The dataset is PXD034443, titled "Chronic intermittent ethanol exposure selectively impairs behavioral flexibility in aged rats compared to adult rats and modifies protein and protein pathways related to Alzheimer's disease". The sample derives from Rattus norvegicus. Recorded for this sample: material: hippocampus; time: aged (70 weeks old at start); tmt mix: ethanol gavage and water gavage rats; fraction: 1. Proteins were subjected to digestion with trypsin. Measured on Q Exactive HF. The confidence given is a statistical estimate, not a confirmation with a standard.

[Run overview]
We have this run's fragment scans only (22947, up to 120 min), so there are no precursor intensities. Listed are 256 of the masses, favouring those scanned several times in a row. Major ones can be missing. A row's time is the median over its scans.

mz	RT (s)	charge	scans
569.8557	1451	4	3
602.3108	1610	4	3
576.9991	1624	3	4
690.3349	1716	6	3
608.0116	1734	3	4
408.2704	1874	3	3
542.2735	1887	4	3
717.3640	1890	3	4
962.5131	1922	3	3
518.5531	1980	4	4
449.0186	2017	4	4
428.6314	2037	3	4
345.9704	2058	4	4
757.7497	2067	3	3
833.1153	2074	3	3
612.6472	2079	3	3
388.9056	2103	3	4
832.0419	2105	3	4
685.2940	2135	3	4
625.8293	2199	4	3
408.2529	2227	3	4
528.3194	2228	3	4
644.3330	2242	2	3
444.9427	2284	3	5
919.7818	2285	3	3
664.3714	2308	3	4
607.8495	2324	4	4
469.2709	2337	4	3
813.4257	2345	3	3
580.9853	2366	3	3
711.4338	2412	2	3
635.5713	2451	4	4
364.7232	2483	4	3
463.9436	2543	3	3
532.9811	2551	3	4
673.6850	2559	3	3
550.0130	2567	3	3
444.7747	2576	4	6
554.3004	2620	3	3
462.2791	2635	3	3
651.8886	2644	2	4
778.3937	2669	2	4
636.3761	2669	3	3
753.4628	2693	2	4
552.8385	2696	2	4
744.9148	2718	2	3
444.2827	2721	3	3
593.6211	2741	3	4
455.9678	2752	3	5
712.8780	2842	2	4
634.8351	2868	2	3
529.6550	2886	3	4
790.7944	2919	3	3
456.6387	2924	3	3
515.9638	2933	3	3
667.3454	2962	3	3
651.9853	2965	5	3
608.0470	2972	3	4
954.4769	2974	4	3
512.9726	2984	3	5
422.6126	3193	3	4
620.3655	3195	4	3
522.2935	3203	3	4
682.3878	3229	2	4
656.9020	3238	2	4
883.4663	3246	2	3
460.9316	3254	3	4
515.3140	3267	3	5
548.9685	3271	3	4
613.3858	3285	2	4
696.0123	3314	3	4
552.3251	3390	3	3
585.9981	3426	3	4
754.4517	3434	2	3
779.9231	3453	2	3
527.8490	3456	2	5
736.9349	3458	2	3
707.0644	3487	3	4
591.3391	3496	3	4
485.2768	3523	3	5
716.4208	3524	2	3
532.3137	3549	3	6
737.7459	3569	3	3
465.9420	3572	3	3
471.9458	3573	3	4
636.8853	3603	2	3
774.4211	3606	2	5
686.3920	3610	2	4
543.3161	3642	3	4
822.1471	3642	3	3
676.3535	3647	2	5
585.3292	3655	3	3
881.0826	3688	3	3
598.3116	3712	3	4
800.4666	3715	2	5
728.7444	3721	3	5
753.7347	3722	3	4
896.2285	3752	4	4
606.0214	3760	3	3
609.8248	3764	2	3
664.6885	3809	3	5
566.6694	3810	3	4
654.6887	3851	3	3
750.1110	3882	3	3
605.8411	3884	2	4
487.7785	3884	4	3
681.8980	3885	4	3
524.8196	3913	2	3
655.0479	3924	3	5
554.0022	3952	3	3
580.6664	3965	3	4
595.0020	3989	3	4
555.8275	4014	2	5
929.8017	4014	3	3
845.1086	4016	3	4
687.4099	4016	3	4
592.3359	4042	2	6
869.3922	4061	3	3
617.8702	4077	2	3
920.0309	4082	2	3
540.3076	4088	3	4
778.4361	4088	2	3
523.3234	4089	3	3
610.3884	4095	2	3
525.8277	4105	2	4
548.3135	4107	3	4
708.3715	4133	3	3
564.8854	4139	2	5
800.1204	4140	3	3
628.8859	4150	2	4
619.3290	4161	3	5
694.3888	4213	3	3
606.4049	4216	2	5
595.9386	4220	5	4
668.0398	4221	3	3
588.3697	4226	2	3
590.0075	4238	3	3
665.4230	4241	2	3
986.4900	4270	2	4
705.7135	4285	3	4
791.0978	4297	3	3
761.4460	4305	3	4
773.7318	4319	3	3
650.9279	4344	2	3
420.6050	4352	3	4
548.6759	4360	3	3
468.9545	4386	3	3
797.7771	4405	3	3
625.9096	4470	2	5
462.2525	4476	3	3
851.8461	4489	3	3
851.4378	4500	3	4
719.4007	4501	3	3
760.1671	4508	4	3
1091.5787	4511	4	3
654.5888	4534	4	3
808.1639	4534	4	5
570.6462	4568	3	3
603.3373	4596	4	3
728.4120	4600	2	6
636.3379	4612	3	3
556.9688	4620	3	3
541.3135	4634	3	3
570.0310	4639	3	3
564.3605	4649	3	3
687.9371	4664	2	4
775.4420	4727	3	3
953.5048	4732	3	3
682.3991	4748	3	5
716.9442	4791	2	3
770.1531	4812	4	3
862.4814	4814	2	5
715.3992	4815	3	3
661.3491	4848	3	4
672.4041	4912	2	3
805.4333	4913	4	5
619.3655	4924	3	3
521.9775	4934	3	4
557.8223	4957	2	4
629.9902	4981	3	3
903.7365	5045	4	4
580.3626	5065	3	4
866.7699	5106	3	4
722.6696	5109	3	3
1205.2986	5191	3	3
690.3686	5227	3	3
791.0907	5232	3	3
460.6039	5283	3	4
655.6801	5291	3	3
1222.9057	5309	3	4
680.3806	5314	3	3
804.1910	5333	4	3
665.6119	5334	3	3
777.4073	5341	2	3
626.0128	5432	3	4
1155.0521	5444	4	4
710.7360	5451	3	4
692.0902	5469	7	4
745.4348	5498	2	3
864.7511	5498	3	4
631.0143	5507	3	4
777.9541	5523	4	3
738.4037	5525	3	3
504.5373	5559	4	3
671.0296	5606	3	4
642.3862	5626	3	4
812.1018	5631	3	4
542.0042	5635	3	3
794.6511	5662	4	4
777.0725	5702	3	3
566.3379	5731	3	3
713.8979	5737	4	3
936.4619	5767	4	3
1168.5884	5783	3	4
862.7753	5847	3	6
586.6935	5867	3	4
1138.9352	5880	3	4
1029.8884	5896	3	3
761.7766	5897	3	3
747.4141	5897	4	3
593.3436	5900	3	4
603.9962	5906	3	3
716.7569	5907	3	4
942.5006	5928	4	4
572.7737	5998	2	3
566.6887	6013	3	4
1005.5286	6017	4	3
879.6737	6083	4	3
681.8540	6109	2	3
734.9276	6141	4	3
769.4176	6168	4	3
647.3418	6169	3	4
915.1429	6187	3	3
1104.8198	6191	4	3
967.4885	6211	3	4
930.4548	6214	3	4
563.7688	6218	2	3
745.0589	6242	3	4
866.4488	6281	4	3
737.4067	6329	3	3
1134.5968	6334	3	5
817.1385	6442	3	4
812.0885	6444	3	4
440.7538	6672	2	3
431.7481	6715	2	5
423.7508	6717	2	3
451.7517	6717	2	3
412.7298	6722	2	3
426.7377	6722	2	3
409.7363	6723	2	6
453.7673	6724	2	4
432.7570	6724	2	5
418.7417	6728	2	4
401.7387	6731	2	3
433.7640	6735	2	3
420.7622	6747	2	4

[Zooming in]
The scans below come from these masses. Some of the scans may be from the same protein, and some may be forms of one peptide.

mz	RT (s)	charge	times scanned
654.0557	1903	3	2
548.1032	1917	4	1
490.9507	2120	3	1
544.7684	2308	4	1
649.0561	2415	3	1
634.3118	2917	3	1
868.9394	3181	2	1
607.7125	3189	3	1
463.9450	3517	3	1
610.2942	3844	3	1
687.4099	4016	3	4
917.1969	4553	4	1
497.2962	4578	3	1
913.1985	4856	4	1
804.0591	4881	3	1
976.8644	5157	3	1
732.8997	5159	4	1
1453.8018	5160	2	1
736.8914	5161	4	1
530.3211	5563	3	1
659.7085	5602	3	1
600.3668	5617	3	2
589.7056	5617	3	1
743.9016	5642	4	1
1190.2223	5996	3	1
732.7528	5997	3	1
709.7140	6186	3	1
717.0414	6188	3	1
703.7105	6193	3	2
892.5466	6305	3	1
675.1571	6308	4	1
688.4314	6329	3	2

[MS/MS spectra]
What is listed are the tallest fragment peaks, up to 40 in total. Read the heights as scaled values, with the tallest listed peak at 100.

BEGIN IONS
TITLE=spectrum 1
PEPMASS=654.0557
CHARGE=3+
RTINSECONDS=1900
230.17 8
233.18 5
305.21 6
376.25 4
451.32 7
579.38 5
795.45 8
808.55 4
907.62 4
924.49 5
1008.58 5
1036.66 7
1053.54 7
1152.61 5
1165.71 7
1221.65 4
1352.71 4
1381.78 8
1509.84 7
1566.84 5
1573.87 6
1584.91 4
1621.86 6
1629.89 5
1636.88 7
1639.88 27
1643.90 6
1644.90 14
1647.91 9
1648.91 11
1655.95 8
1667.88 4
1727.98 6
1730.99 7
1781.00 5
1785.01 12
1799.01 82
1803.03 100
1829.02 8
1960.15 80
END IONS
Leading candidate: [+304.2071]-AK[+304.2071]VEESEQK[+304.2071]
How sure: 0.99
Protein: Diaphanous-related formin 2 (Diaph2, A0A8I5ZUN2)
Peak assignments:
m/z 451.32: y1
m/z 579.38: y2
m/z 795.45: y4
m/z 924.49: y5
m/z 1053.54: y6
m/z 1152.61: y7
m/z 1584.91: y8
m/z 376.25: b1
m/z 808.55: b2
m/z 907.62: b3
m/z 1036.66: b4
m/z 1165.71: b5
m/z 1381.78: b7
m/z 1509.84: b8
m/z 1960.15: parent
m/z 305.21: cleaved tag

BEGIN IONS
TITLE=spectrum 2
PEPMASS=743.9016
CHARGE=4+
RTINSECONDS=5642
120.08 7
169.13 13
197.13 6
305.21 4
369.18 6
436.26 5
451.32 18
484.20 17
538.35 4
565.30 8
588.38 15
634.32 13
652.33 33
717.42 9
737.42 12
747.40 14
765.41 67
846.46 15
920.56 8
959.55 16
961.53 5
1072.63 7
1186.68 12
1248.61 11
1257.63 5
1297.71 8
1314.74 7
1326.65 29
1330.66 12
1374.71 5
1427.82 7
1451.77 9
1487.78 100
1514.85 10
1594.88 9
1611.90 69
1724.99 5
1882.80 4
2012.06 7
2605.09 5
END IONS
Leading candidate: [+304.2071]-MESLPVGDDLPSLQNLLEEHK[+304.2071]
How sure: 0.99
Protein: Utrophin (Utrn, G3V7L1)
Peak assignments:
m/z 451.32: y1
m/z 588.38: y2
m/z 717.42: y3
m/z 846.46: y4
m/z 959.55: y5
m/z 1072.63: y6
m/z 1186.68: y7
m/z 1314.74: y8
m/z 1427.82: y9
m/z 1514.85: y10
m/z 1611.90: y11
m/z 1724.99: y12
m/z 2012.06: y15
m/z 436.26: b1
m/z 565.30: b2
m/z 652.33: b3
m/z 765.41: b4
m/z 961.53: b6
m/z 1248.61: b9
m/z 1297.71: y8-NH3
m/z 1594.88: y11-NH3
m/z 634.32: b3-H2O
m/z 747.40: b4-H2O
m/z 737.42: a4
m/z 169.13: internal PV-CO
m/z 197.13: internal PV
m/z 369.18: internal PVGD
m/z 484.20: internal PVGDD
m/z 305.21: cleaved tag

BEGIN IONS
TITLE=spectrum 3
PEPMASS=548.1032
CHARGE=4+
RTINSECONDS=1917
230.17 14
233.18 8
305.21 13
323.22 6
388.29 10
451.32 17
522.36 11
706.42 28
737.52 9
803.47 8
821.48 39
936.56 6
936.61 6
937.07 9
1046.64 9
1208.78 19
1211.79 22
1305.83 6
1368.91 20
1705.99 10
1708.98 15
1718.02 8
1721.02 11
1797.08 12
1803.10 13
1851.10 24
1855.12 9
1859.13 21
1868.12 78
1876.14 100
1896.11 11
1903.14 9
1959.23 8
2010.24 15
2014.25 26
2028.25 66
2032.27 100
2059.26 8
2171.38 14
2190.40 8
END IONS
Leading candidate: [+304.2071]-K[+304.2071]AQK[+304.2071]PW[+15.9949]AK[+304.2071]
How sure: 0.35
Protein: Protein kinase C and casein kinase substrate in neurons protein 1 (Pacsin1, Q9Z0W5) (or a close relative), if the peptide is right
Peak assignments:
m/z 451.32: y1
m/z 522.36: y2
m/z 821.48: y4
m/z 737.52: b1
m/z 936.61: b3
m/z 1368.91: b4
m/z 706.42: y3-H2O
m/z 803.47: y4-H2O
m/z 305.21: cleaved tag

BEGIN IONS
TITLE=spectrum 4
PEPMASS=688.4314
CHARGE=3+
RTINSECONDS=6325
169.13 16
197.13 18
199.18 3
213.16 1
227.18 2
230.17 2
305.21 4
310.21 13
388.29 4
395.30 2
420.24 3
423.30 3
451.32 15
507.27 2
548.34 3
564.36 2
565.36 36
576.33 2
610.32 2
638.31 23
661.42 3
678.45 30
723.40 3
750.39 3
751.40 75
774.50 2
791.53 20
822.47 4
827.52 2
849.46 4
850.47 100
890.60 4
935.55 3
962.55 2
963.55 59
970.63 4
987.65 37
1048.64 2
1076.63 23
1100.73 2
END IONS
Leading candidate: [+304.2071]-DSMLVLLPVLLNK[+304.2071]
How sure: 0.99
Protein: Syntaxin binding protein 3 (Stxbp3, Q99PV2)
Peak assignments:
m/z 451.32: y1
m/z 565.36: y2
m/z 678.45: y3
m/z 791.53: y4
m/z 890.60: y5
m/z 987.65: y6
m/z 1100.73: y7
m/z 420.24: b1
m/z 507.27: b2
m/z 638.31: b3
m/z 751.40: b4
m/z 850.47: b5
m/z 963.55: b6
m/z 1076.63: b7
m/z 548.34: y2-NH3
m/z 661.42: y3-NH3
m/z 774.50: y4-NH3
m/z 970.63: y6-NH3
m/z 610.32: a3
m/z 723.40: a4
m/z 822.47: a5
m/z 935.55: a6
m/z 1048.64: a7
m/z 169.13: internal PV-CO
m/z 197.13: internal PV
m/z 199.18: internal LL-CO
m/z 213.16: internal LV
m/z 227.18: internal LL
m/z 310.21: internal LPV
m/z 423.30: internal VLLP
m/z 305.21: cleaved tag

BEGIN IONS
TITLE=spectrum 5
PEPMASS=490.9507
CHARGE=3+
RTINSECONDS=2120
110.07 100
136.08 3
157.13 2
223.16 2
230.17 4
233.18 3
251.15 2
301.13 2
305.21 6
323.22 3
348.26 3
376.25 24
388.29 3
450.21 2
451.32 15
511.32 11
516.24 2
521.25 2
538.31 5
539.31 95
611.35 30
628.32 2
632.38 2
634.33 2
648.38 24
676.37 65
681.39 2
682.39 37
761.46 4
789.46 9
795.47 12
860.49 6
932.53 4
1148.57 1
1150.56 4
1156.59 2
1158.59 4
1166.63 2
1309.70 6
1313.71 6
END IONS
Leading candidate: [+304.2071]-AYHLAC[+57.0215]K[+304.2071]
How sure: 0.99
Protein: Protein kinase C and casein kinase substrate in neurons protein 1 (Pacsin1, Q9Z0W5)
Peak assignments:
m/z 451.32: y1
m/z 611.35: y2
m/z 682.39: y3
m/z 795.47: y4
m/z 932.53: y5
m/z 376.25: b1
m/z 539.31: b2
m/z 676.37: b3
m/z 789.46: b4
m/z 860.49: b5
m/z 348.26: a1
m/z 511.32: a2
m/z 648.38: a3
m/z 761.46: a4
m/z 223.16: internal HL-CO
m/z 251.15: internal HL
m/z 301.13: internal YH
m/z 110.07: imm. H
m/z 136.08: imm. Y
m/z 305.21: cleaved tag

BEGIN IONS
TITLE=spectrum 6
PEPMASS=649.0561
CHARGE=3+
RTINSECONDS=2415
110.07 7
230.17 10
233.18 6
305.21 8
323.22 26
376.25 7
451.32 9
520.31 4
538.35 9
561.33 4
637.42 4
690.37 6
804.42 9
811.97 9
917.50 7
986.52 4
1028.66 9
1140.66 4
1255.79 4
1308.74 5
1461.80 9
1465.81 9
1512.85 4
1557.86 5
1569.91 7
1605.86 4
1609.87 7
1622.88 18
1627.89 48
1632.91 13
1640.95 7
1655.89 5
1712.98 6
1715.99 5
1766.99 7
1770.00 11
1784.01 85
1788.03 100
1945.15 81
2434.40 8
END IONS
Leading candidate: no confident match

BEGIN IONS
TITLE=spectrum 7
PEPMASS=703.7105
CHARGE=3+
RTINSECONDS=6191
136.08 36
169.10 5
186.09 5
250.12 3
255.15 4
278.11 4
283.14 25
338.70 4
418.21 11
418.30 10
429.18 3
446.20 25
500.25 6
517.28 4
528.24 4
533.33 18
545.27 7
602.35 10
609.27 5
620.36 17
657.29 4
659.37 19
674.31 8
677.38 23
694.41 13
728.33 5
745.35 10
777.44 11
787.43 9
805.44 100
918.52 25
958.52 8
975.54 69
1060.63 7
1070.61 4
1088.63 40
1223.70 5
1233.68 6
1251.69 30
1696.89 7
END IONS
Leading candidate: unknown

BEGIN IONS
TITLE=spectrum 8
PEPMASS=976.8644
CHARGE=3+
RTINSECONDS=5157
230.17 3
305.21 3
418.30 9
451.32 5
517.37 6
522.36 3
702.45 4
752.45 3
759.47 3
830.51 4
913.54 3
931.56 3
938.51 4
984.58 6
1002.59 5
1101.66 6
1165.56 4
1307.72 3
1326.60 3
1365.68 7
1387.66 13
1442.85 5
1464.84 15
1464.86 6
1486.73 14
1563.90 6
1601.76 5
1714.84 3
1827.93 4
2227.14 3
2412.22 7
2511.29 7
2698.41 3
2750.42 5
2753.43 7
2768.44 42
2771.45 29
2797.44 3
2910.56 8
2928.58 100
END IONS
Leading candidate: [+304.2071]-LVGQGATAVLLDVPNSEGETEAK[+304.2071] plus a sodium ion in place of a proton (+21.982 Da), site not determined
How sure: 0.90
Protein: 3-hydroxyacyl-CoA dehydrogenase type-2 (Hsd17b10, O70351)
Peak assignments:
m/z 451.32: y1
m/z 522.36: y2
m/z 752.45: y4
m/z 938.51: y6
m/z 1365.68: y10
m/z 1601.76: y12
m/z 1714.84: y13
m/z 1827.93: y14
m/z 2227.14: y19
m/z 2412.22: y21
m/z 2511.29: y22
m/z 418.30: b1
m/z 517.37: b2
m/z 702.45: b4
m/z 759.47: b5
m/z 830.51: b6
m/z 931.56: b7
m/z 1002.59: b8
m/z 1101.66: b9
m/z 1464.84: b12
m/z 1563.90: b13
m/z 913.54: b7-H2O
m/z 984.58: b8-H2O
m/z 2928.58: parent
m/z 305.21: cleaved tag

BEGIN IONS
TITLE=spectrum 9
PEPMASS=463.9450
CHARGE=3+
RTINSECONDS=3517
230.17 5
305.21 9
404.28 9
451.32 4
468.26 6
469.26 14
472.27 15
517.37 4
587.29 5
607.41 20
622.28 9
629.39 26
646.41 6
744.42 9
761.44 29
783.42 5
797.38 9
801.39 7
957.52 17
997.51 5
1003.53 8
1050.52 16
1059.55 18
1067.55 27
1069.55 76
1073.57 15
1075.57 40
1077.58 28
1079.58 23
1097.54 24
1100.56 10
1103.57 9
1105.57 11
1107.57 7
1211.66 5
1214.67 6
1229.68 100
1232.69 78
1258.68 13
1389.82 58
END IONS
Leading candidate: [+304.2071]-VLEDVGK[+304.2071] + a sodium ion in place of a proton (+21.982 Da) (site open)
How sure: 0.40
Protein: Protein kinase C and casein kinase substrate in neurons protein 1 (Pacsin1, Q9Z0W5), if the peptide is right
Peak assignments:
m/z 451.32: y1
m/z 607.41: y3
m/z 744.42: y4
m/z 404.28: b1
m/z 517.37: b2
m/z 646.41: b3
m/z 783.42: b4
m/z 1389.82: parent
m/z 305.21: cleaved tag

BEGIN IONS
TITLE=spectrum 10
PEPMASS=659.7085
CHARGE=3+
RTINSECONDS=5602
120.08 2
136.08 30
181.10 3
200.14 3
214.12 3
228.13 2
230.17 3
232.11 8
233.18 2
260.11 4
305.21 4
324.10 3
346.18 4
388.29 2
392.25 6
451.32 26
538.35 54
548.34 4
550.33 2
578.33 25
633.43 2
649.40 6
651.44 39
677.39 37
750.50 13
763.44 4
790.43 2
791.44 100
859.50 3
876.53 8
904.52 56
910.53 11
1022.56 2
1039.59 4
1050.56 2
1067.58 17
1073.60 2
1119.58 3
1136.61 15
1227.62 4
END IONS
Leading candidate: [+304.2071]-SWVNLYC[+57.0215]VLSK[+304.2071]
How sure: 0.99
Protein: Spectrin, beta, non-erythrocytic 4 (Sptbn4, A0A0G2K677)
Peak assignments:
m/z 451.32: y1
m/z 538.35: y2
m/z 651.44: y3
m/z 750.50: y4
m/z 910.53: y5
m/z 1073.60: y6
m/z 392.25: b1
m/z 578.33: b2
m/z 677.39: b3
m/z 791.44: b4
m/z 904.52: b5
m/z 1067.58: b6
m/z 1227.62: b7
m/z 633.43: y3-H2O
m/z 1050.56: b6-NH3
m/z 550.33: a2
m/z 649.40: a3
m/z 763.44: a4
m/z 876.53: a5
m/z 1039.59: a6
m/z 200.14: internal NL-CO
m/z 214.12: internal VN
m/z 228.13: internal NL
m/z 232.11: internal C[+57.0215]V-CO
m/z 260.11: internal C[+57.0215]V
m/z 324.10: internal YC[+57.0215]
m/z 136.08: imm. Y
m/z 305.21: cleaved tag

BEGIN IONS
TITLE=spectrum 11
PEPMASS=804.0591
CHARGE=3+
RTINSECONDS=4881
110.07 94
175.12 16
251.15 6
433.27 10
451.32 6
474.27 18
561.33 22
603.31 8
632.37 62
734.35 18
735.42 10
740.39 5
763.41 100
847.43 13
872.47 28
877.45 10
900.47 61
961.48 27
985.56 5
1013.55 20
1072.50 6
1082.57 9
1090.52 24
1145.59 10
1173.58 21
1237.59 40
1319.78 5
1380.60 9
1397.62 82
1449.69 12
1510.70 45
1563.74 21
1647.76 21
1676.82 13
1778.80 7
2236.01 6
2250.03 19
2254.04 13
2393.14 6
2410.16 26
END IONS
Leading candidate: [+304.2071]-QQAMHLC[+57.0215]FENLMEGIER
How sure: 0.99
Protein: Exportin 7 (Xpo7, F1LQM9)
Peak assignments:
m/z 175.12: y1
m/z 474.27: y4
m/z 603.31: y5
m/z 734.35: y6
m/z 847.43: y7
m/z 961.48: y8
m/z 1090.52: y9
m/z 1237.59: y10
m/z 1397.62: y11
m/z 1510.70: y12
m/z 1647.76: y13
m/z 1778.80: y14
m/z 433.27: b1
m/z 561.33: b2
m/z 632.37: b3
m/z 763.41: b4
m/z 900.47: b5
m/z 1013.55: b6
m/z 1173.58: b7
m/z 1449.69: b9
m/z 1563.74: b10
m/z 1676.82: b11
m/z 1072.50: y9-H2O
m/z 1380.60: y11-NH3
m/z 735.42: a4
m/z 872.47: a5
m/z 985.56: a6
m/z 1145.59: a7
m/z 2410.16: parent
m/z 251.15: internal HL
m/z 110.07: imm. H

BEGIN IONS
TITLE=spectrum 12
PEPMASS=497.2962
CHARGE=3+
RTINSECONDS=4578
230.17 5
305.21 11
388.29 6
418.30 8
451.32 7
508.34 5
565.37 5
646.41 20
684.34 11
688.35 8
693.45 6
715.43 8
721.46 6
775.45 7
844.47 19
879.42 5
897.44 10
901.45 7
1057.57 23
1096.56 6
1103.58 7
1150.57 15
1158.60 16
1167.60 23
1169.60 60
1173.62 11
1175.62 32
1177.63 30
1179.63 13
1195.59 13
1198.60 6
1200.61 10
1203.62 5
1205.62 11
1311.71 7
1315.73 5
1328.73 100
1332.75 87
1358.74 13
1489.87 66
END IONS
Leading candidate: [+304.2071]-ILDELEK[+304.2071] plus a sodium ion in place of a proton (+21.982 Da), site not determined
How sure: 0.35
Protein: Utrophin (Utrn, G3V7L1) (or a close relative), if the peptide is right
Peak assignments:
m/z 451.32: y1
m/z 715.43: y3
m/z 844.47: y4
m/z 418.30: b1
m/z 646.41: b3
m/z 775.45: b4
m/z 1489.87: parent
m/z 305.21: cleaved tag

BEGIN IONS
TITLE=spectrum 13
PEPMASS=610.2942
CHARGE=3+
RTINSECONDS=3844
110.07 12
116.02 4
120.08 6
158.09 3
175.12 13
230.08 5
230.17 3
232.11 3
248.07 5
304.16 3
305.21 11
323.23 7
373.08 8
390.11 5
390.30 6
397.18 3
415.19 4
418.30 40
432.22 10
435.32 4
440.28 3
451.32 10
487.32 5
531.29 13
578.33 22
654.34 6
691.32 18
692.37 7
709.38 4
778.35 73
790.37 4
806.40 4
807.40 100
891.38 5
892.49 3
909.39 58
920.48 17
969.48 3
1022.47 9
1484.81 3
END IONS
Leading candidate: [+304.2071]-LC[+57.0215]NDLMSC[+57.0215]VQER
How sure: 0.99
Protein: Protein kinase C and casein kinase substrate in neurons protein 1 (Pacsin1, Q9Z0W5)
Peak assignments:
m/z 175.12: y1
m/z 304.16: y2
m/z 432.22: y3
m/z 531.29: y4
m/z 691.32: y5
m/z 778.35: y6
m/z 909.39: y7
m/z 1022.47: y8
m/z 418.30: b1
m/z 578.33: b2
m/z 692.37: b3
m/z 807.40: b4
m/z 920.48: b5
m/z 158.09: y1-NH3
m/z 415.19: y3-NH3
m/z 891.38: y7-H2O
m/z 790.37: b4-NH3
m/z 390.30: a1
m/z 892.49: a5
m/z 230.08: internal ND
m/z 248.07: internal SC[+57.0215]
m/z 390.11: internal C[+57.0215]ND
m/z 305.21: cleaved tag

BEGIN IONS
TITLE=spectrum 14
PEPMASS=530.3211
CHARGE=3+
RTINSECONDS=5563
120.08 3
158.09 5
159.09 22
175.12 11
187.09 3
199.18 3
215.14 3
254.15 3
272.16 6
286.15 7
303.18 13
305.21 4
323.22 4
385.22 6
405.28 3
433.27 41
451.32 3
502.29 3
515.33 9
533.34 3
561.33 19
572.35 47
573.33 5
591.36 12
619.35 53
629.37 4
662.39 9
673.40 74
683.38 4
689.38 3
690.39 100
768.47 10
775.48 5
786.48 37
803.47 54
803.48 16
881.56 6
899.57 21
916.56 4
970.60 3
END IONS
Leading candidate: [+304.2071]-QWALLTGLVGAR
How sure: 0.99
Protein: Spectrin, beta, non-erythrocytic 4 (Sptbn4, A0A0G2K677)
Peak assignments:
m/z 175.12: y1
m/z 303.18: y3
m/z 515.33: y5
m/z 572.35: y6
m/z 673.40: y7
m/z 786.48: y8
m/z 899.57: y9
m/z 970.60: y10
m/z 433.27: b1
m/z 619.35: b2
m/z 690.39: b3
m/z 803.47: b4
m/z 916.56: b5
m/z 158.09: y1-NH3
m/z 286.15: y3-NH3
m/z 385.22: y4-NH3
m/z 768.47: y8-H2O
m/z 881.56: y9-H2O
m/z 405.28: a1
m/z 591.36: a2
m/z 662.39: a3
m/z 775.48: a4
m/z 215.14: internal LT
m/z 254.15: internal LTG-H2O
m/z 272.16: internal LTG
m/z 159.09: imm. W
m/z 305.21: cleaved tag

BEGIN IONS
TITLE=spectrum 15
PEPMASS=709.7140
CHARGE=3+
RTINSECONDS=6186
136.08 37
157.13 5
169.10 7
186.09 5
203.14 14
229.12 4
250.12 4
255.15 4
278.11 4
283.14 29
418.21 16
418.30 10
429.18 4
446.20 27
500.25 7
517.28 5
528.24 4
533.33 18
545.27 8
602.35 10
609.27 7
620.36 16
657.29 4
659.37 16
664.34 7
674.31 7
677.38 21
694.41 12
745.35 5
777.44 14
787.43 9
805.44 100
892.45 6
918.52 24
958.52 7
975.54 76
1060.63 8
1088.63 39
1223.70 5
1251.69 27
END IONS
Leading candidate: [+304.2071]-LDSGQLGLYPANYVEAI
How sure: 0.99
Protein: Protein kinase C and casein kinase substrate in neurons protein 1 (Pacsin1, Q9Z0W5)
Peak assignments:
m/z 203.14: y2
m/z 418.30: b1
m/z 533.33: b2
m/z 620.36: b3
m/z 677.38: b4
m/z 805.44: b5
m/z 918.52: b6
m/z 975.54: b7
m/z 1088.63: b8
m/z 1251.69: b9
m/z 602.35: b3-H2O
m/z 659.37: b4-H2O
m/z 787.43: b5-H2O
m/z 958.52: b7-NH3
m/z 777.44: a5
m/z 1060.63: a8
m/z 1223.70: a9
m/z 169.10: internal PA
m/z 186.09: internal GQ
m/z 229.12: internal VE
m/z 250.12: internal NY-CO
m/z 278.11: internal NY
m/z 283.14: internal PAN
m/z 446.20: internal YPAN
m/z 545.27: internal PANYV
m/z 674.31: internal PANYVE
m/z 136.08: imm. Y

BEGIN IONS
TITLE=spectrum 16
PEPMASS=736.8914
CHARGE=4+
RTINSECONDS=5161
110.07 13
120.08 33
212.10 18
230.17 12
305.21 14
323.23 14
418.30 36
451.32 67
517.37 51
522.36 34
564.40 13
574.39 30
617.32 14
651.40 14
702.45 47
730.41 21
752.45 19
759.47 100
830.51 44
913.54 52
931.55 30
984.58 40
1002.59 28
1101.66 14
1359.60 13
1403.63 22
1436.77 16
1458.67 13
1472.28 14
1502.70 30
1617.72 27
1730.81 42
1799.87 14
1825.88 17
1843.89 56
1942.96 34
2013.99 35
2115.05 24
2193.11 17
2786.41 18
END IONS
Leading candidate: none found

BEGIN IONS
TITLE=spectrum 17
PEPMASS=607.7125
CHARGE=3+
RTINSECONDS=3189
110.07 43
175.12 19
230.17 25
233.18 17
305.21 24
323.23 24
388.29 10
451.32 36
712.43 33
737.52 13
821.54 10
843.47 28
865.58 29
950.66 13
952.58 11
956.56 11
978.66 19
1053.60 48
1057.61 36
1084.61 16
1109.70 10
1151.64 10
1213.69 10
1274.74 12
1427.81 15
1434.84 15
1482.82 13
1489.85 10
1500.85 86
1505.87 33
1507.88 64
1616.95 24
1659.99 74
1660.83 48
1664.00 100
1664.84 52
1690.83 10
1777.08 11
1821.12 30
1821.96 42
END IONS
Leading candidate: [+304.2071]-K[+304.2071]QIMGGFK[+304.2071]
How sure: 0.99
Protein: Protein kinase C and casein kinase substrate in neurons protein 1 (Pacsin1, Q9Z0W5)
Peak assignments:
m/z 451.32: y1
m/z 712.43: y4
m/z 843.47: y5
m/z 956.56: y6
m/z 1084.61: y7
m/z 737.52: b1
m/z 865.58: b2
m/z 978.66: b3
m/z 1109.70: b4
m/z 950.66: a3
m/z 1821.12: parent
m/z 305.21: cleaved tag

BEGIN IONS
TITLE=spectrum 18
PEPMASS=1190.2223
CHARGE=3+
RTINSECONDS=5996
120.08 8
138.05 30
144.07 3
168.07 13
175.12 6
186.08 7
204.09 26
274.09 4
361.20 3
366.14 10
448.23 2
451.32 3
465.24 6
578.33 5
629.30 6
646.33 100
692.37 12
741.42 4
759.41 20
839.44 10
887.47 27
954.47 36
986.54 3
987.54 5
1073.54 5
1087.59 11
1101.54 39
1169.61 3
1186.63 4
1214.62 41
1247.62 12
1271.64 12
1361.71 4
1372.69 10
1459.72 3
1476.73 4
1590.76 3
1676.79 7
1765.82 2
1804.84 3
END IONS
Leading candidate: [+304.2071]-C[+57.0215]LNFDFIGTSTDESSDDLC[+57.0215]TVQIPTSWR
How sure: 0.99
Protein: Exportin 7 (Xpo7, F1LQM9)
Peak assignments:
m/z 175.12: y1
m/z 361.20: y2
m/z 448.23: y3
m/z 646.33: y5
m/z 759.41: y6
m/z 887.47: y7
m/z 986.54: y8
m/z 1087.59: y9
m/z 1247.62: y10
m/z 1590.76: y13
m/z 465.24: b1
m/z 578.33: b2
m/z 692.37: b3
m/z 839.44: b4
m/z 954.47: b5
m/z 1101.54: b6
m/z 1214.62: b7
m/z 1271.64: b8
m/z 1372.69: b9
m/z 1459.72: b10
m/z 1804.84: b13
m/z 629.30: y5-NH3
m/z 1073.54: a6
m/z 1186.63: a7
m/z 120.08: imm. F

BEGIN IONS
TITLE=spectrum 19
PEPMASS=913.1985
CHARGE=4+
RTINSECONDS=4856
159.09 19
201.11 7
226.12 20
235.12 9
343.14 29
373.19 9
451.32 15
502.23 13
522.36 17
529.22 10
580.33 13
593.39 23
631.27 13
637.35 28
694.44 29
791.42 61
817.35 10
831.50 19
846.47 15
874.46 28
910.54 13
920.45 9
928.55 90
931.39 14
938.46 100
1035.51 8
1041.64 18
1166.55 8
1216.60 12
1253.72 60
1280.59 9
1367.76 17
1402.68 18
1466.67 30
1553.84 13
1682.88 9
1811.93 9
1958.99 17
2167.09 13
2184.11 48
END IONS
Leading candidate: [+304.2071]-STSGPGM[+15.9949]PMNWPQFEEWNPDLPHTAAK[+304.2071]
How sure: 0.99
Protein: Protein kinase C and casein kinase substrate in neurons protein 1 (Pacsin1, Q9Z0W5)
Peak assignments:
m/z 451.32: y1
m/z 522.36: y2
m/z 593.39: y3
m/z 694.44: y4
m/z 831.50: y5
m/z 928.55: y6
m/z 1041.64: y7
m/z 1253.72: y9
m/z 1367.76: y10
m/z 1553.84: y11
m/z 1682.88: y12
m/z 1811.93: y13
m/z 1958.99: y14
m/z 2184.11: y16
m/z 580.33: b3
m/z 637.35: b4
m/z 791.42: b6
m/z 938.46: b7
m/z 1035.51: b8
m/z 1166.55: b9
m/z 1280.59: b10
m/z 1466.67: b11
m/z 910.54: y6-H2O
m/z 2167.09: y16-NH3
m/z 874.46: b7-CH4SO
m/z 920.45: b7-H2O
m/z 1216.60: b10-CH4SO
m/z 1402.68: b11-CH4SO
m/z 226.12: internal PQ
m/z 235.12: internal PH
m/z 343.14: internal PMN
m/z 373.19: internal PQF
m/z 502.23: internal PQFE
m/z 529.22: internal PMNW
m/z 631.27: internal PQFEE
m/z 817.35: internal PQFEEW
m/z 159.09: imm. W

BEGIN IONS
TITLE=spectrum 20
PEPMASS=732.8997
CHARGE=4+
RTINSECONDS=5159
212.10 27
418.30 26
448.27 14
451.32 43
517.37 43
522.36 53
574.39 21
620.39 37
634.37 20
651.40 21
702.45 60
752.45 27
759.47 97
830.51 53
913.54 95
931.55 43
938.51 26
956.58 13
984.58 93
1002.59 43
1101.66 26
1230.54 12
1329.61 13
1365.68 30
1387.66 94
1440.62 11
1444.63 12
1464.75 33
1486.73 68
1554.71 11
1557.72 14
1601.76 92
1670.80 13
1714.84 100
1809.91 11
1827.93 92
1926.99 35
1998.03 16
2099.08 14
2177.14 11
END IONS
Same neutral mass as scan 8, in a different charge state and at about the same time. Recurring here: scan 8's y1, y2, y4, y6, y10, y12, y13 and y14.
Leading candidate: [+304.2071]-LVGQGATAVLLDVPNSEGETEAK[+304.2071] and a sodium ion in place of a proton (+21.982 Da), position not fixed by the fragments
How sure: 0.90
Protein: 3-hydroxyacyl-CoA dehydrogenase type-2 (Hsd17b10, O70351)
Peak assignments:
m/z 451.32: y1
m/z 522.36: y2
m/z 651.40: y3
m/z 752.45: y4
m/z 938.51: y6
m/z 1365.68: y10
m/z 1464.75: y11
m/z 1601.76: y12
m/z 1714.84: y13
m/z 1827.93: y14
m/z 1926.99: y15
m/z 1998.03: y16
m/z 2099.08: y17
m/z 418.30: b1
m/z 517.37: b2
m/z 574.39: b3
m/z 702.45: b4
m/z 759.47: b5
m/z 830.51: b6
m/z 931.55: b7
m/z 1002.59: b8
m/z 1101.66: b9
m/z 2177.14: b19
m/z 634.37: y3-NH3
m/z 1809.91: y14-H2O
m/z 913.54: b7-H2O
m/z 984.58: b8-H2O
m/z 212.10: internal PN

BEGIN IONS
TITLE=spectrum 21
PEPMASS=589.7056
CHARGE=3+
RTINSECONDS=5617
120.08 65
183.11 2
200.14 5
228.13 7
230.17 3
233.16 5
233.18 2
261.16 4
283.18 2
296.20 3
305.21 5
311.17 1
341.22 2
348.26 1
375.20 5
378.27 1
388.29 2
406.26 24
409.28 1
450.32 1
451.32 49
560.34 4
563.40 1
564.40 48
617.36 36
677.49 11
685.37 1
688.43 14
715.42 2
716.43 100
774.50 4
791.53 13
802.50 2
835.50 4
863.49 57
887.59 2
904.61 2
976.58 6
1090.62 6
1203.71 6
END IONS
Leading candidate: [+304.2071]-TPGGVFLNLLK[+304.2071]
How sure: 0.99
Protein: Phosphorylated adapter RNA export protein (Phax, Q63068)
Peak assignments:
m/z 451.32: y1
m/z 564.40: y2
m/z 677.49: y3
m/z 791.53: y4
m/z 904.61: y5
m/z 406.26: b1
m/z 560.34: b3
m/z 617.36: b4
m/z 716.43: b5
m/z 863.49: b6
m/z 976.58: b7
m/z 1090.62: b8
m/z 1203.71: b9
m/z 774.50: y4-NH3
m/z 887.59: y5-NH3
m/z 378.27: a1
m/z 688.43: a5
m/z 835.50: a6
m/z 200.14: internal LN-CO
m/z 228.13: internal LN
m/z 233.16: internal FL-CO
m/z 261.16: internal FL
m/z 311.17: internal PGGV
m/z 341.22: internal LNL
m/z 375.20: internal FLN
m/z 120.08: imm. F
m/z 305.21: cleaved tag

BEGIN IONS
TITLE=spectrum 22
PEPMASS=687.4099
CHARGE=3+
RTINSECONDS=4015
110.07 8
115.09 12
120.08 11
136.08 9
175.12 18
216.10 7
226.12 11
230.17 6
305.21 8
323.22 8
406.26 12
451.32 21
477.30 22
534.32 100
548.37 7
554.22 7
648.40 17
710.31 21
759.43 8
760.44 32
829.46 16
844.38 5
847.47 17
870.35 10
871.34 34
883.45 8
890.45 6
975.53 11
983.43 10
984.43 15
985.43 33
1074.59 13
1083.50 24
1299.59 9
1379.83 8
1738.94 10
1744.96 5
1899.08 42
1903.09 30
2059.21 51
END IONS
Leading candidate: [+304.2071]-NYVLNYLATRPK[+304.2071]
How sure: 0.75
Protein: Exportin 7 (Xpo7, F1LQM9), if the peptide is right
Peak assignments:
m/z 451.32: y1
m/z 548.37: y2
m/z 1379.83: y9
m/z 136.08: imm. Y
m/z 305.21: cleaved tag

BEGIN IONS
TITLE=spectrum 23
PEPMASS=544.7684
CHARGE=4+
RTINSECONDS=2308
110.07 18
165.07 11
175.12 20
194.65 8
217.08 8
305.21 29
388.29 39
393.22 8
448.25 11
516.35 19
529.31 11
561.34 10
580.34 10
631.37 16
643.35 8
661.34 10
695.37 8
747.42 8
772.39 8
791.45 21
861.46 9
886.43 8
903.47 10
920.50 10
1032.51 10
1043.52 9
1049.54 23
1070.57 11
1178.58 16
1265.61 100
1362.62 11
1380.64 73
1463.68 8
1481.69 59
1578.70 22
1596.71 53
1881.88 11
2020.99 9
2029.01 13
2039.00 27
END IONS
Leading candidate: M[+15.9949]K[+304.2071]DTDSEEEIREAFR
How sure: 0.99
Protein: Calmodulin-1 (Calm1, P0DP29) (or a close relative)
Peak assignments:
m/z 175.12: y1
m/z 393.22: y3
m/z 791.45: y6
m/z 920.50: y7
m/z 1049.54: y8
m/z 1178.58: y9
m/z 1265.61: y10
m/z 1380.64: y11
m/z 1481.69: y12
m/z 1596.71: y13
m/z 2029.01: y14
m/z 580.34: b2
m/z 695.37: b3
m/z 661.34: y5-NH3
m/z 903.47: y7-NH3
m/z 1032.51: y8-NH3
m/z 1362.62: y11-H2O
m/z 1463.68: y12-H2O
m/z 1578.70: y13-H2O
m/z 516.35: b2-CH4SO
m/z 631.37: b3-CH4SO
m/z 217.08: internal DT
m/z 305.21: cleaved tag

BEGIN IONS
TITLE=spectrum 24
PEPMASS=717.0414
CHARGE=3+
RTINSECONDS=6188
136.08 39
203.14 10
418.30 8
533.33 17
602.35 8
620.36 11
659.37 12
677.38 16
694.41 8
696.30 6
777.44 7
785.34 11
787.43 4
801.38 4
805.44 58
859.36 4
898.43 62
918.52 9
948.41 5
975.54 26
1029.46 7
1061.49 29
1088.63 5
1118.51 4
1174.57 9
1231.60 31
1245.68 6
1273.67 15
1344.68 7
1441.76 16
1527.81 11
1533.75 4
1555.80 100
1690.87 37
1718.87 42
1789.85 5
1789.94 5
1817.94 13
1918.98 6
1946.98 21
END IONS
Leading candidate: unassigned

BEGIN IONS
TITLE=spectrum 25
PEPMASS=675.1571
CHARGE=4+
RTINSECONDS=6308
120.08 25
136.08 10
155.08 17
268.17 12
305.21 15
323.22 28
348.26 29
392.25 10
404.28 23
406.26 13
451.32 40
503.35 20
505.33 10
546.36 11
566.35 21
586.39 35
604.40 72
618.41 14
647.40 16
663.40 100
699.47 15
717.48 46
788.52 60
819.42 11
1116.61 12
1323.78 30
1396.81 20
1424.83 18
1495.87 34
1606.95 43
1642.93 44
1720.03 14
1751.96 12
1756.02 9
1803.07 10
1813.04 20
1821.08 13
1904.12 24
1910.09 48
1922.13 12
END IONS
Leading candidate: no peptide assigned

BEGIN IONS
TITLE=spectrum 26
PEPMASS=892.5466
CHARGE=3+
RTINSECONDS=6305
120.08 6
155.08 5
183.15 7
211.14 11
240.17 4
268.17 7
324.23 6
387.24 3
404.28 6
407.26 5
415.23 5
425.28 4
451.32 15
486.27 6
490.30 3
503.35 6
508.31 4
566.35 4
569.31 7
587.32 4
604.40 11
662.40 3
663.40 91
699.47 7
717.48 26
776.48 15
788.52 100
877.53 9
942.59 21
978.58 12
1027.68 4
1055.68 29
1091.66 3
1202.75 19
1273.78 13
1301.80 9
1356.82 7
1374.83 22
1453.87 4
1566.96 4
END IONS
Leading candidate: [+304.2071]-VVTIAPGLFATPLLTTLPDK[+304.2071]
How sure: 0.99
Protein: 3-hydroxyacyl-CoA dehydrogenase type-2 (Hsd17b10, O70351)
Peak assignments:
m/z 451.32: y1
m/z 566.35: y2
m/z 663.40: y3
m/z 776.48: y4
m/z 877.53: y5
m/z 978.58: y6
m/z 1091.66: y7
m/z 1301.80: y9
m/z 404.28: b1
m/z 503.35: b2
m/z 604.40: b3
m/z 717.48: b4
m/z 788.52: b5
m/z 942.59: b7
m/z 1055.68: b8
m/z 1202.75: b9
m/z 1273.78: b10
m/z 1374.83: b11
m/z 699.47: b4-H2O
m/z 1356.82: b11-H2O
m/z 1453.87: b12-H2O
m/z 1566.96: b13-H2O
m/z 1027.68: a8
m/z 155.08: internal PG
m/z 183.15: internal PL-CO
m/z 211.14: internal PL
m/z 268.17: internal PGL
m/z 324.23: internal PLL
m/z 415.23: internal PGLF
m/z 425.28: internal TPLL
m/z 486.27: internal PGLFA
m/z 587.32: internal PGLFAT
m/z 120.08: imm. F

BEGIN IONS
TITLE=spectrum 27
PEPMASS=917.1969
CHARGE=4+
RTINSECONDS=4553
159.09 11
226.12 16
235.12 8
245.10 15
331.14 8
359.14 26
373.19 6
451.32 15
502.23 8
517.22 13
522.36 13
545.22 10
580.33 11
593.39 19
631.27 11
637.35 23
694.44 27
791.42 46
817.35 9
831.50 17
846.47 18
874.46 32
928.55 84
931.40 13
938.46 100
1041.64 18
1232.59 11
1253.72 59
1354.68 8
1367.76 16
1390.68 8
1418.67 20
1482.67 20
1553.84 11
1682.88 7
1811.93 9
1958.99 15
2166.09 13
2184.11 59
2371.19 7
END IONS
Against scan 19, this peptide measures about 15.99 Da heavier. Recurring here: that scan's y7, y9, y10, y11, y12, y13, y14 and y16. Moved by the same mass: that scan's b11 to 1482.67.
Leading candidate: [+304.2071]-STSGPGM[+15.9949]PM[+15.9949]NWPQFEEWNPDLPHTAAK[+304.2071]
How sure: 0.99
Protein: Protein kinase C and casein kinase substrate in neurons protein 1 (Pacsin1, Q9Z0W5)
Peak assignments:
m/z 451.32: y1
m/z 522.36: y2
m/z 593.39: y3
m/z 694.44: y4
m/z 831.50: y5
m/z 928.55: y6
m/z 1041.64: y7
m/z 1253.72: y9
m/z 1367.76: y10
m/z 1553.84: y11
m/z 1682.88: y12
m/z 1811.93: y13
m/z 1958.99: y14
m/z 2184.11: y16
m/z 580.33: b3
m/z 637.35: b4
m/z 791.42: b6
m/z 938.46: b7
m/z 1482.67: b11
m/z 2166.09: y16-H2O
m/z 874.46: b7-CH4SO
m/z 1232.59: b10-CH4SO
m/z 1418.67: b11-CH4SO
m/z 226.12: internal PQ
m/z 235.12: internal PH
m/z 245.10: internal M[+15.9949]P
m/z 359.14: internal PM[+15.9949]N
m/z 373.19: internal PQF
m/z 502.23: internal PQFE
m/z 545.22: internal PM[+15.9949]NW
m/z 631.27: internal PQFEE
m/z 817.35: internal PQFEEW
m/z 159.09: imm. W

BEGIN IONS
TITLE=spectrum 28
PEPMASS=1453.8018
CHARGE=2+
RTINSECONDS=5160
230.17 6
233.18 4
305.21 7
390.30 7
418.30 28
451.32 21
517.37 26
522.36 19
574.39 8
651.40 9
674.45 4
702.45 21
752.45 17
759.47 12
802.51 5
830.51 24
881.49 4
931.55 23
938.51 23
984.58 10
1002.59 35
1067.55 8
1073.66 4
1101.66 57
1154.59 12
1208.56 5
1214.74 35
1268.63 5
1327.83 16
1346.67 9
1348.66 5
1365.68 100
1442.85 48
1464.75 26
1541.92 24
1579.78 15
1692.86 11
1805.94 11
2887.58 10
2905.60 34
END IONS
Compared with scan 20, the neutral mass is about 21.98 Da lighter. The peaks in common include that scan's b9, y1, y2, y3, y4, y6, y10 and y11. Moved by the same mass: that scan's y12 to 1579.78, y13 to 1692.86, y14 to 1805.94.
Leading candidate: [+304.2071]-LVGQGATAVLLDVPNSEGETEAK[+304.2071]
How sure: 0.99
Protein: 3-hydroxyacyl-CoA dehydrogenase type-2 (Hsd17b10, O70351)
Peak assignments:
m/z 451.32: y1
m/z 522.36: y2
m/z 651.40: y3
m/z 752.45: y4
m/z 881.49: y5
m/z 938.51: y6
m/z 1067.55: y7
m/z 1154.59: y8
m/z 1268.63: y9
m/z 1365.68: y10
m/z 1464.75: y11
m/z 1579.78: y12
m/z 1692.86: y13
m/z 1805.94: y14
m/z 418.30: b1
m/z 517.37: b2
m/z 574.39: b3
m/z 702.45: b4
m/z 759.47: b5
m/z 830.51: b6
m/z 931.55: b7
m/z 1002.59: b8
m/z 1101.66: b9
m/z 1214.74: b10
m/z 1327.83: b11
m/z 1442.85: b12
m/z 1541.92: b13
m/z 1348.66: y10-NH3
m/z 984.58: b8-H2O
m/z 390.30: a1
m/z 674.45: a4
m/z 802.51: a6
m/z 1073.66: a9
m/z 305.21: cleaved tag

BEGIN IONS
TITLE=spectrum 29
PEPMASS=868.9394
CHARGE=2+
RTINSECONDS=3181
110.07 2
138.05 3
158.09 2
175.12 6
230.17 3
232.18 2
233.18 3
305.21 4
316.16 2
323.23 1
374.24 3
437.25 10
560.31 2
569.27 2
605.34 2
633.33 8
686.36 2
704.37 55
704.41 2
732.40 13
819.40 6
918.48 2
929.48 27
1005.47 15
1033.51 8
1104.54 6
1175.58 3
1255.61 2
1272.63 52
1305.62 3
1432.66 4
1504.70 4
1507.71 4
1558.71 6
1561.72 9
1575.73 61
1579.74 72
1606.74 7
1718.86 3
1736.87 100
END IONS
Leading candidate: [+304.2071]-C[+57.0215]PAVWN[+0.9840]GSGAVSAR
How sure: 0.99
Protein: Syntaxin binding protein 3 (Stxbp3, Q99PV2)
Peak assignments:
m/z 175.12: y1
m/z 560.31: y6
m/z 704.37: y8
m/z 819.40: y9
m/z 1005.47: y10
m/z 1104.54: y11
m/z 1175.58: y12
m/z 1272.63: y13
m/z 633.33: b3
m/z 732.40: b4
m/z 918.48: b5
m/z 1033.51: b6
m/z 1305.62: b10
m/z 158.09: y1-NH3
m/z 316.16: y3-NH3
m/z 686.36: y8-H2O
m/z 1255.61: y13-NH3
m/z 437.25: a1
m/z 605.34: a3
m/z 704.41: a4
m/z 1736.87: parent
m/z 569.27: internal PAVWN[+0.9840]
m/z 305.21: cleaved tag

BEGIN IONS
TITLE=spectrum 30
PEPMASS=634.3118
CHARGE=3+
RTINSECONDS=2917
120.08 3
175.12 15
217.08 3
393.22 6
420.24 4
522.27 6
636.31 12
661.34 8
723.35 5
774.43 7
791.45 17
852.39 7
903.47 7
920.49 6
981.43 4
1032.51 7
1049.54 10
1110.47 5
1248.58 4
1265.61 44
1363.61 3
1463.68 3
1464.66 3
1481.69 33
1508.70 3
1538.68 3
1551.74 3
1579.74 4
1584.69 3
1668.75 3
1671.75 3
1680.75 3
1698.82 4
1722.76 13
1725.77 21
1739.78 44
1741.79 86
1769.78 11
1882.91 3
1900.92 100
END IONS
Relative to scan 23, this peptide measures about 275.13 Da lighter. Recurring here: scan 23's y1, y3, y6, y7, y8, y10 and y12. Shifted by that mass: scan 23's b3 to 420.24 (b1 here).
Leading candidate: [+304.2071]-DTDSEEEIREAFR
How sure: 0.99
Protein: Calmodulin-1 (Calm1, P0DP29) (or a close relative)
Peak assignments:
m/z 175.12: y1
m/z 393.22: y3
m/z 522.27: y4
m/z 791.45: y6
m/z 920.49: y7
m/z 1049.54: y8
m/z 1265.61: y10
m/z 1481.69: y12
m/z 420.24: b1
m/z 636.31: b3
m/z 723.35: b4
m/z 852.39: b5
m/z 981.43: b6
m/z 1110.47: b7
m/z 1508.70: b10
m/z 1579.74: b11
m/z 661.34: y5-NH3
m/z 774.43: y6-NH3
m/z 903.47: y7-NH3
m/z 1032.51: y8-NH3
m/z 1248.58: y10-NH3
m/z 1363.61: y11-NH3
m/z 1463.68: y12-H2O
m/z 1464.66: y12-NH3
m/z 1551.74: a11
m/z 1900.92: parent
m/z 217.08: internal TD
m/z 120.08: imm. F

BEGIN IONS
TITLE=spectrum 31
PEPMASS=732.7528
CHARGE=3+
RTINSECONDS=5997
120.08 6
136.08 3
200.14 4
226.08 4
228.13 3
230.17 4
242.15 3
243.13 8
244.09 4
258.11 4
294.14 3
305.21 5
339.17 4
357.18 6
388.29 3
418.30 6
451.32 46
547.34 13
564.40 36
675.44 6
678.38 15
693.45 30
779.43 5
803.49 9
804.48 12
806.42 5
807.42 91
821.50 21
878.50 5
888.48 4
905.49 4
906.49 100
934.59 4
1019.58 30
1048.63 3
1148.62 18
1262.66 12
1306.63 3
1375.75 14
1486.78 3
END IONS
Leading candidate: [+304.2071]-LEMEVLENLQELK[+304.2071]
How sure: 0.99
Protein: Splicing factor YJU2 (Yju2, A2VD11)
Peak assignments:
m/z 451.32: y1
m/z 564.40: y2
m/z 693.45: y3
m/z 821.50: y4
m/z 934.59: y5
m/z 1048.63: y6
m/z 418.30: b1
m/z 547.34: b2
m/z 678.38: b3
m/z 807.42: b4
m/z 906.49: b5
m/z 1019.58: b6
m/z 1148.62: b7
m/z 1262.66: b8
m/z 1375.75: b9
m/z 675.44: y3-H2O
m/z 803.49: y4-H2O
m/z 804.48: y4-NH3
m/z 888.48: b5-H2O
m/z 1486.78: b10-NH3
m/z 779.43: a4
m/z 878.50: a5
m/z 200.14: internal NL-CO
m/z 226.08: internal EN-H2O
m/z 228.13: internal NL
m/z 242.15: internal LQ
m/z 243.13: internal LE
m/z 244.09: internal EN
m/z 258.11: internal QE
m/z 339.17: internal LEN-H2O
m/z 357.18: internal LEN
m/z 305.21: cleaved tag

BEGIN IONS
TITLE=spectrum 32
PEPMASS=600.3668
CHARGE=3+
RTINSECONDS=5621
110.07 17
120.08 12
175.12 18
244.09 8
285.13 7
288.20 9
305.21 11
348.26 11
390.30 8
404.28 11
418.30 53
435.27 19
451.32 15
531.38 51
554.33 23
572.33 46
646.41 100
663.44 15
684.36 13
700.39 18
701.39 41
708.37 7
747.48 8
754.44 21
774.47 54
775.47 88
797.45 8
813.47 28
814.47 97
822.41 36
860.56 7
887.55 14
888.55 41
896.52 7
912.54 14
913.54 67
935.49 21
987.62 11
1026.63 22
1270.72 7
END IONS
Leading candidate: [+304.2071]-LLDQLVLQHFLR
How sure: 0.99
Protein: Spectrin, beta, non-erythrocytic 4 (Sptbn4, A0A0G2K677)
Peak assignments:
m/z 175.12: y1
m/z 288.20: y2
m/z 435.27: y3
m/z 572.33: y4
m/z 700.39: y5
m/z 813.47: y6
m/z 912.54: y7
m/z 418.30: b1
m/z 531.38: b2
m/z 646.41: b3
m/z 774.47: b4
m/z 887.55: b5
m/z 390.30: a1
m/z 244.09: internal DQ
m/z 285.13: internal HF
m/z 110.07: imm. H
m/z 120.08: imm. F
m/z 305.21: cleaved tag

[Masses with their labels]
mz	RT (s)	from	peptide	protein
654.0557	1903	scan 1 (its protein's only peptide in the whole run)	[+304.2071]-AK[+304.2071]VEESEQK[+304.2071]	Diaph2 (rests on one peptide)
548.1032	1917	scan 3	[+304.2071]-K[+304.2071]AQK[+304.2071]PW[+15.9949]AK[+304.2071] (only a guess)	Pacsin1 (or a close relative), if the peptide is right
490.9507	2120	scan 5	[+304.2071]-AYHLAC[+57.0215]K[+304.2071]	Pacsin1
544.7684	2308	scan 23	M[+15.9949]K[+304.2071]DTDSEEEIREAFR	Calm1 (or a close relative)
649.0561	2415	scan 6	unlabelled	-
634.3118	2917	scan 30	[+304.2071]-DTDSEEEIREAFR	Calm1 (or a close relative)
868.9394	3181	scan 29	[+304.2071]-C[+57.0215]PAVWN[+0.9840]GSGAVSAR	Stxbp3
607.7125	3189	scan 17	[+304.2071]-K[+304.2071]QIMGGFK[+304.2071]	Pacsin1
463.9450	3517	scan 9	[+304.2071]-VLEDVGK[+304.2071] + a sodium ion in place of a proton (+21.982 Da) (site open) (only a guess)	Pacsin1, if the peptide is right
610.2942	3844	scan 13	[+304.2071]-LC[+57.0215]NDLMSC[+57.0215]VQER	Pacsin1
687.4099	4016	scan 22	[+304.2071]-NYVLNYLATRPK[+304.2071] (uncertain)	Xpo7, if the peptide is right
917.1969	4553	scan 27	[+304.2071]-STSGPGM[+15.9949]PM[+15.9949]NWPQFEEWNPDLPHTAAK[+304.2071]	Pacsin1
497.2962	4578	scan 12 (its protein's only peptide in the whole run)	[+304.2071]-ILDELEK[+304.2071], carrying a sodium ion in place of a proton (+21.982 Da) at an undetermined site (only a guess)	Utrn (or a close relative), if the peptide is right (rests on one peptide)
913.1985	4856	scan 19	[+304.2071]-STSGPGM[+15.9949]PMNWPQFEEWNPDLPHTAAK[+304.2071]	Pacsin1
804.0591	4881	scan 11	[+304.2071]-QQAMHLC[+57.0215]FENLMEGIER	Xpo7
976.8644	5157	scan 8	[+304.2071]-LVGQGATAVLLDVPNSEGETEAK[+304.2071] + a sodium ion in place of a proton (+21.982 Da) (site open)	Hsd17b10
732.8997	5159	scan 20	[+304.2071]-LVGQGATAVLLDVPNSEGETEAK[+304.2071] with a sodium ion in place of a proton (+21.982 Da); the site is not settled	Hsd17b10
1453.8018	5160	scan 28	[+304.2071]-LVGQGATAVLLDVPNSEGETEAK[+304.2071]	Hsd17b10
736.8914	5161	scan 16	unlabelled	-
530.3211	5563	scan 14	[+304.2071]-QWALLTGLVGAR	Sptbn4
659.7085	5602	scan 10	[+304.2071]-SWVNLYC[+57.0215]VLSK[+304.2071]	Sptbn4
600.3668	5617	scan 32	[+304.2071]-LLDQLVLQHFLR	Sptbn4
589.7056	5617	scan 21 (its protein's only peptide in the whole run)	[+304.2071]-TPGGVFLNLLK[+304.2071]	Phax (rests on one peptide)
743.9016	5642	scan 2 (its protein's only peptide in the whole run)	[+304.2071]-MESLPVGDDLPSLQNLLEEHK[+304.2071]	Utrn (rests on one peptide)
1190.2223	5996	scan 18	[+304.2071]-C[+57.0215]LNFDFIGTSTDESSDDLC[+57.0215]TVQIPTSWR	Xpo7
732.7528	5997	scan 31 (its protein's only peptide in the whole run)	[+304.2071]-LEMEVLENLQELK[+304.2071]	Yju2 (rests on one peptide)
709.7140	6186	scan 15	[+304.2071]-LDSGQLGLYPANYVEAI	Pacsin1
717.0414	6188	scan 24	unlabelled	-
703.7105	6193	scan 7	unlabelled	-
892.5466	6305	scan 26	[+304.2071]-VVTIAPGLFATPLLTTLPDK[+304.2071]	Hsd17b10
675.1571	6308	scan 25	unlabelled	-
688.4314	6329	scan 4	[+304.2071]-DSMLVLLPVLLNK[+304.2071]	Stxbp3

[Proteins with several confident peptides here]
- Scans 4 and 29: 2 peptides of Syntaxin binding protein 3 (Stxbp3, Q99PV2). These scans cover residues 385-397 and 501-514 of its 593 residues.
- Scans 5, 13, 15, 17, 19 and 27: 5 peptides of Protein kinase C and casein kinase substrate in neurons protein 1 (Pacsin1, Q9Z0W5). These scans cover residues 35-46, 120-127, 156-162, 286-312 and 425-441 of its 441 residues. Scans 3 and 9 may belong here too.
- Scans 8, 20, 26 and 28: 2 peptides of 3-hydroxyacyl-CoA dehydrogenase type-2 (Hsd17b10, O70351). These scans cover residues 30-52 and 193-212 of its 261 residues.
- Scans 10, 14 and 32: 3 peptides of Spectrin, beta, non-erythrocytic 4 (Sptbn4, A0A0G2K677). These scans cover residues 565-576, 1345-1356 and 2486-2496 of its 2609 residues.
- Scans 11 and 18: 2 peptides of Exportin 7 (Xpo7, F1LQM9). These scans cover residues 227-254 and 1033-1049 of its 1088 residues. Scan 22 may belong here too.
- Scans 23 and 30: 2 peptides of Calmodulin-1 (Calm1, P0DP29). These scans cover residues 77-91 of its 149 residues. Each could also come from a close relative.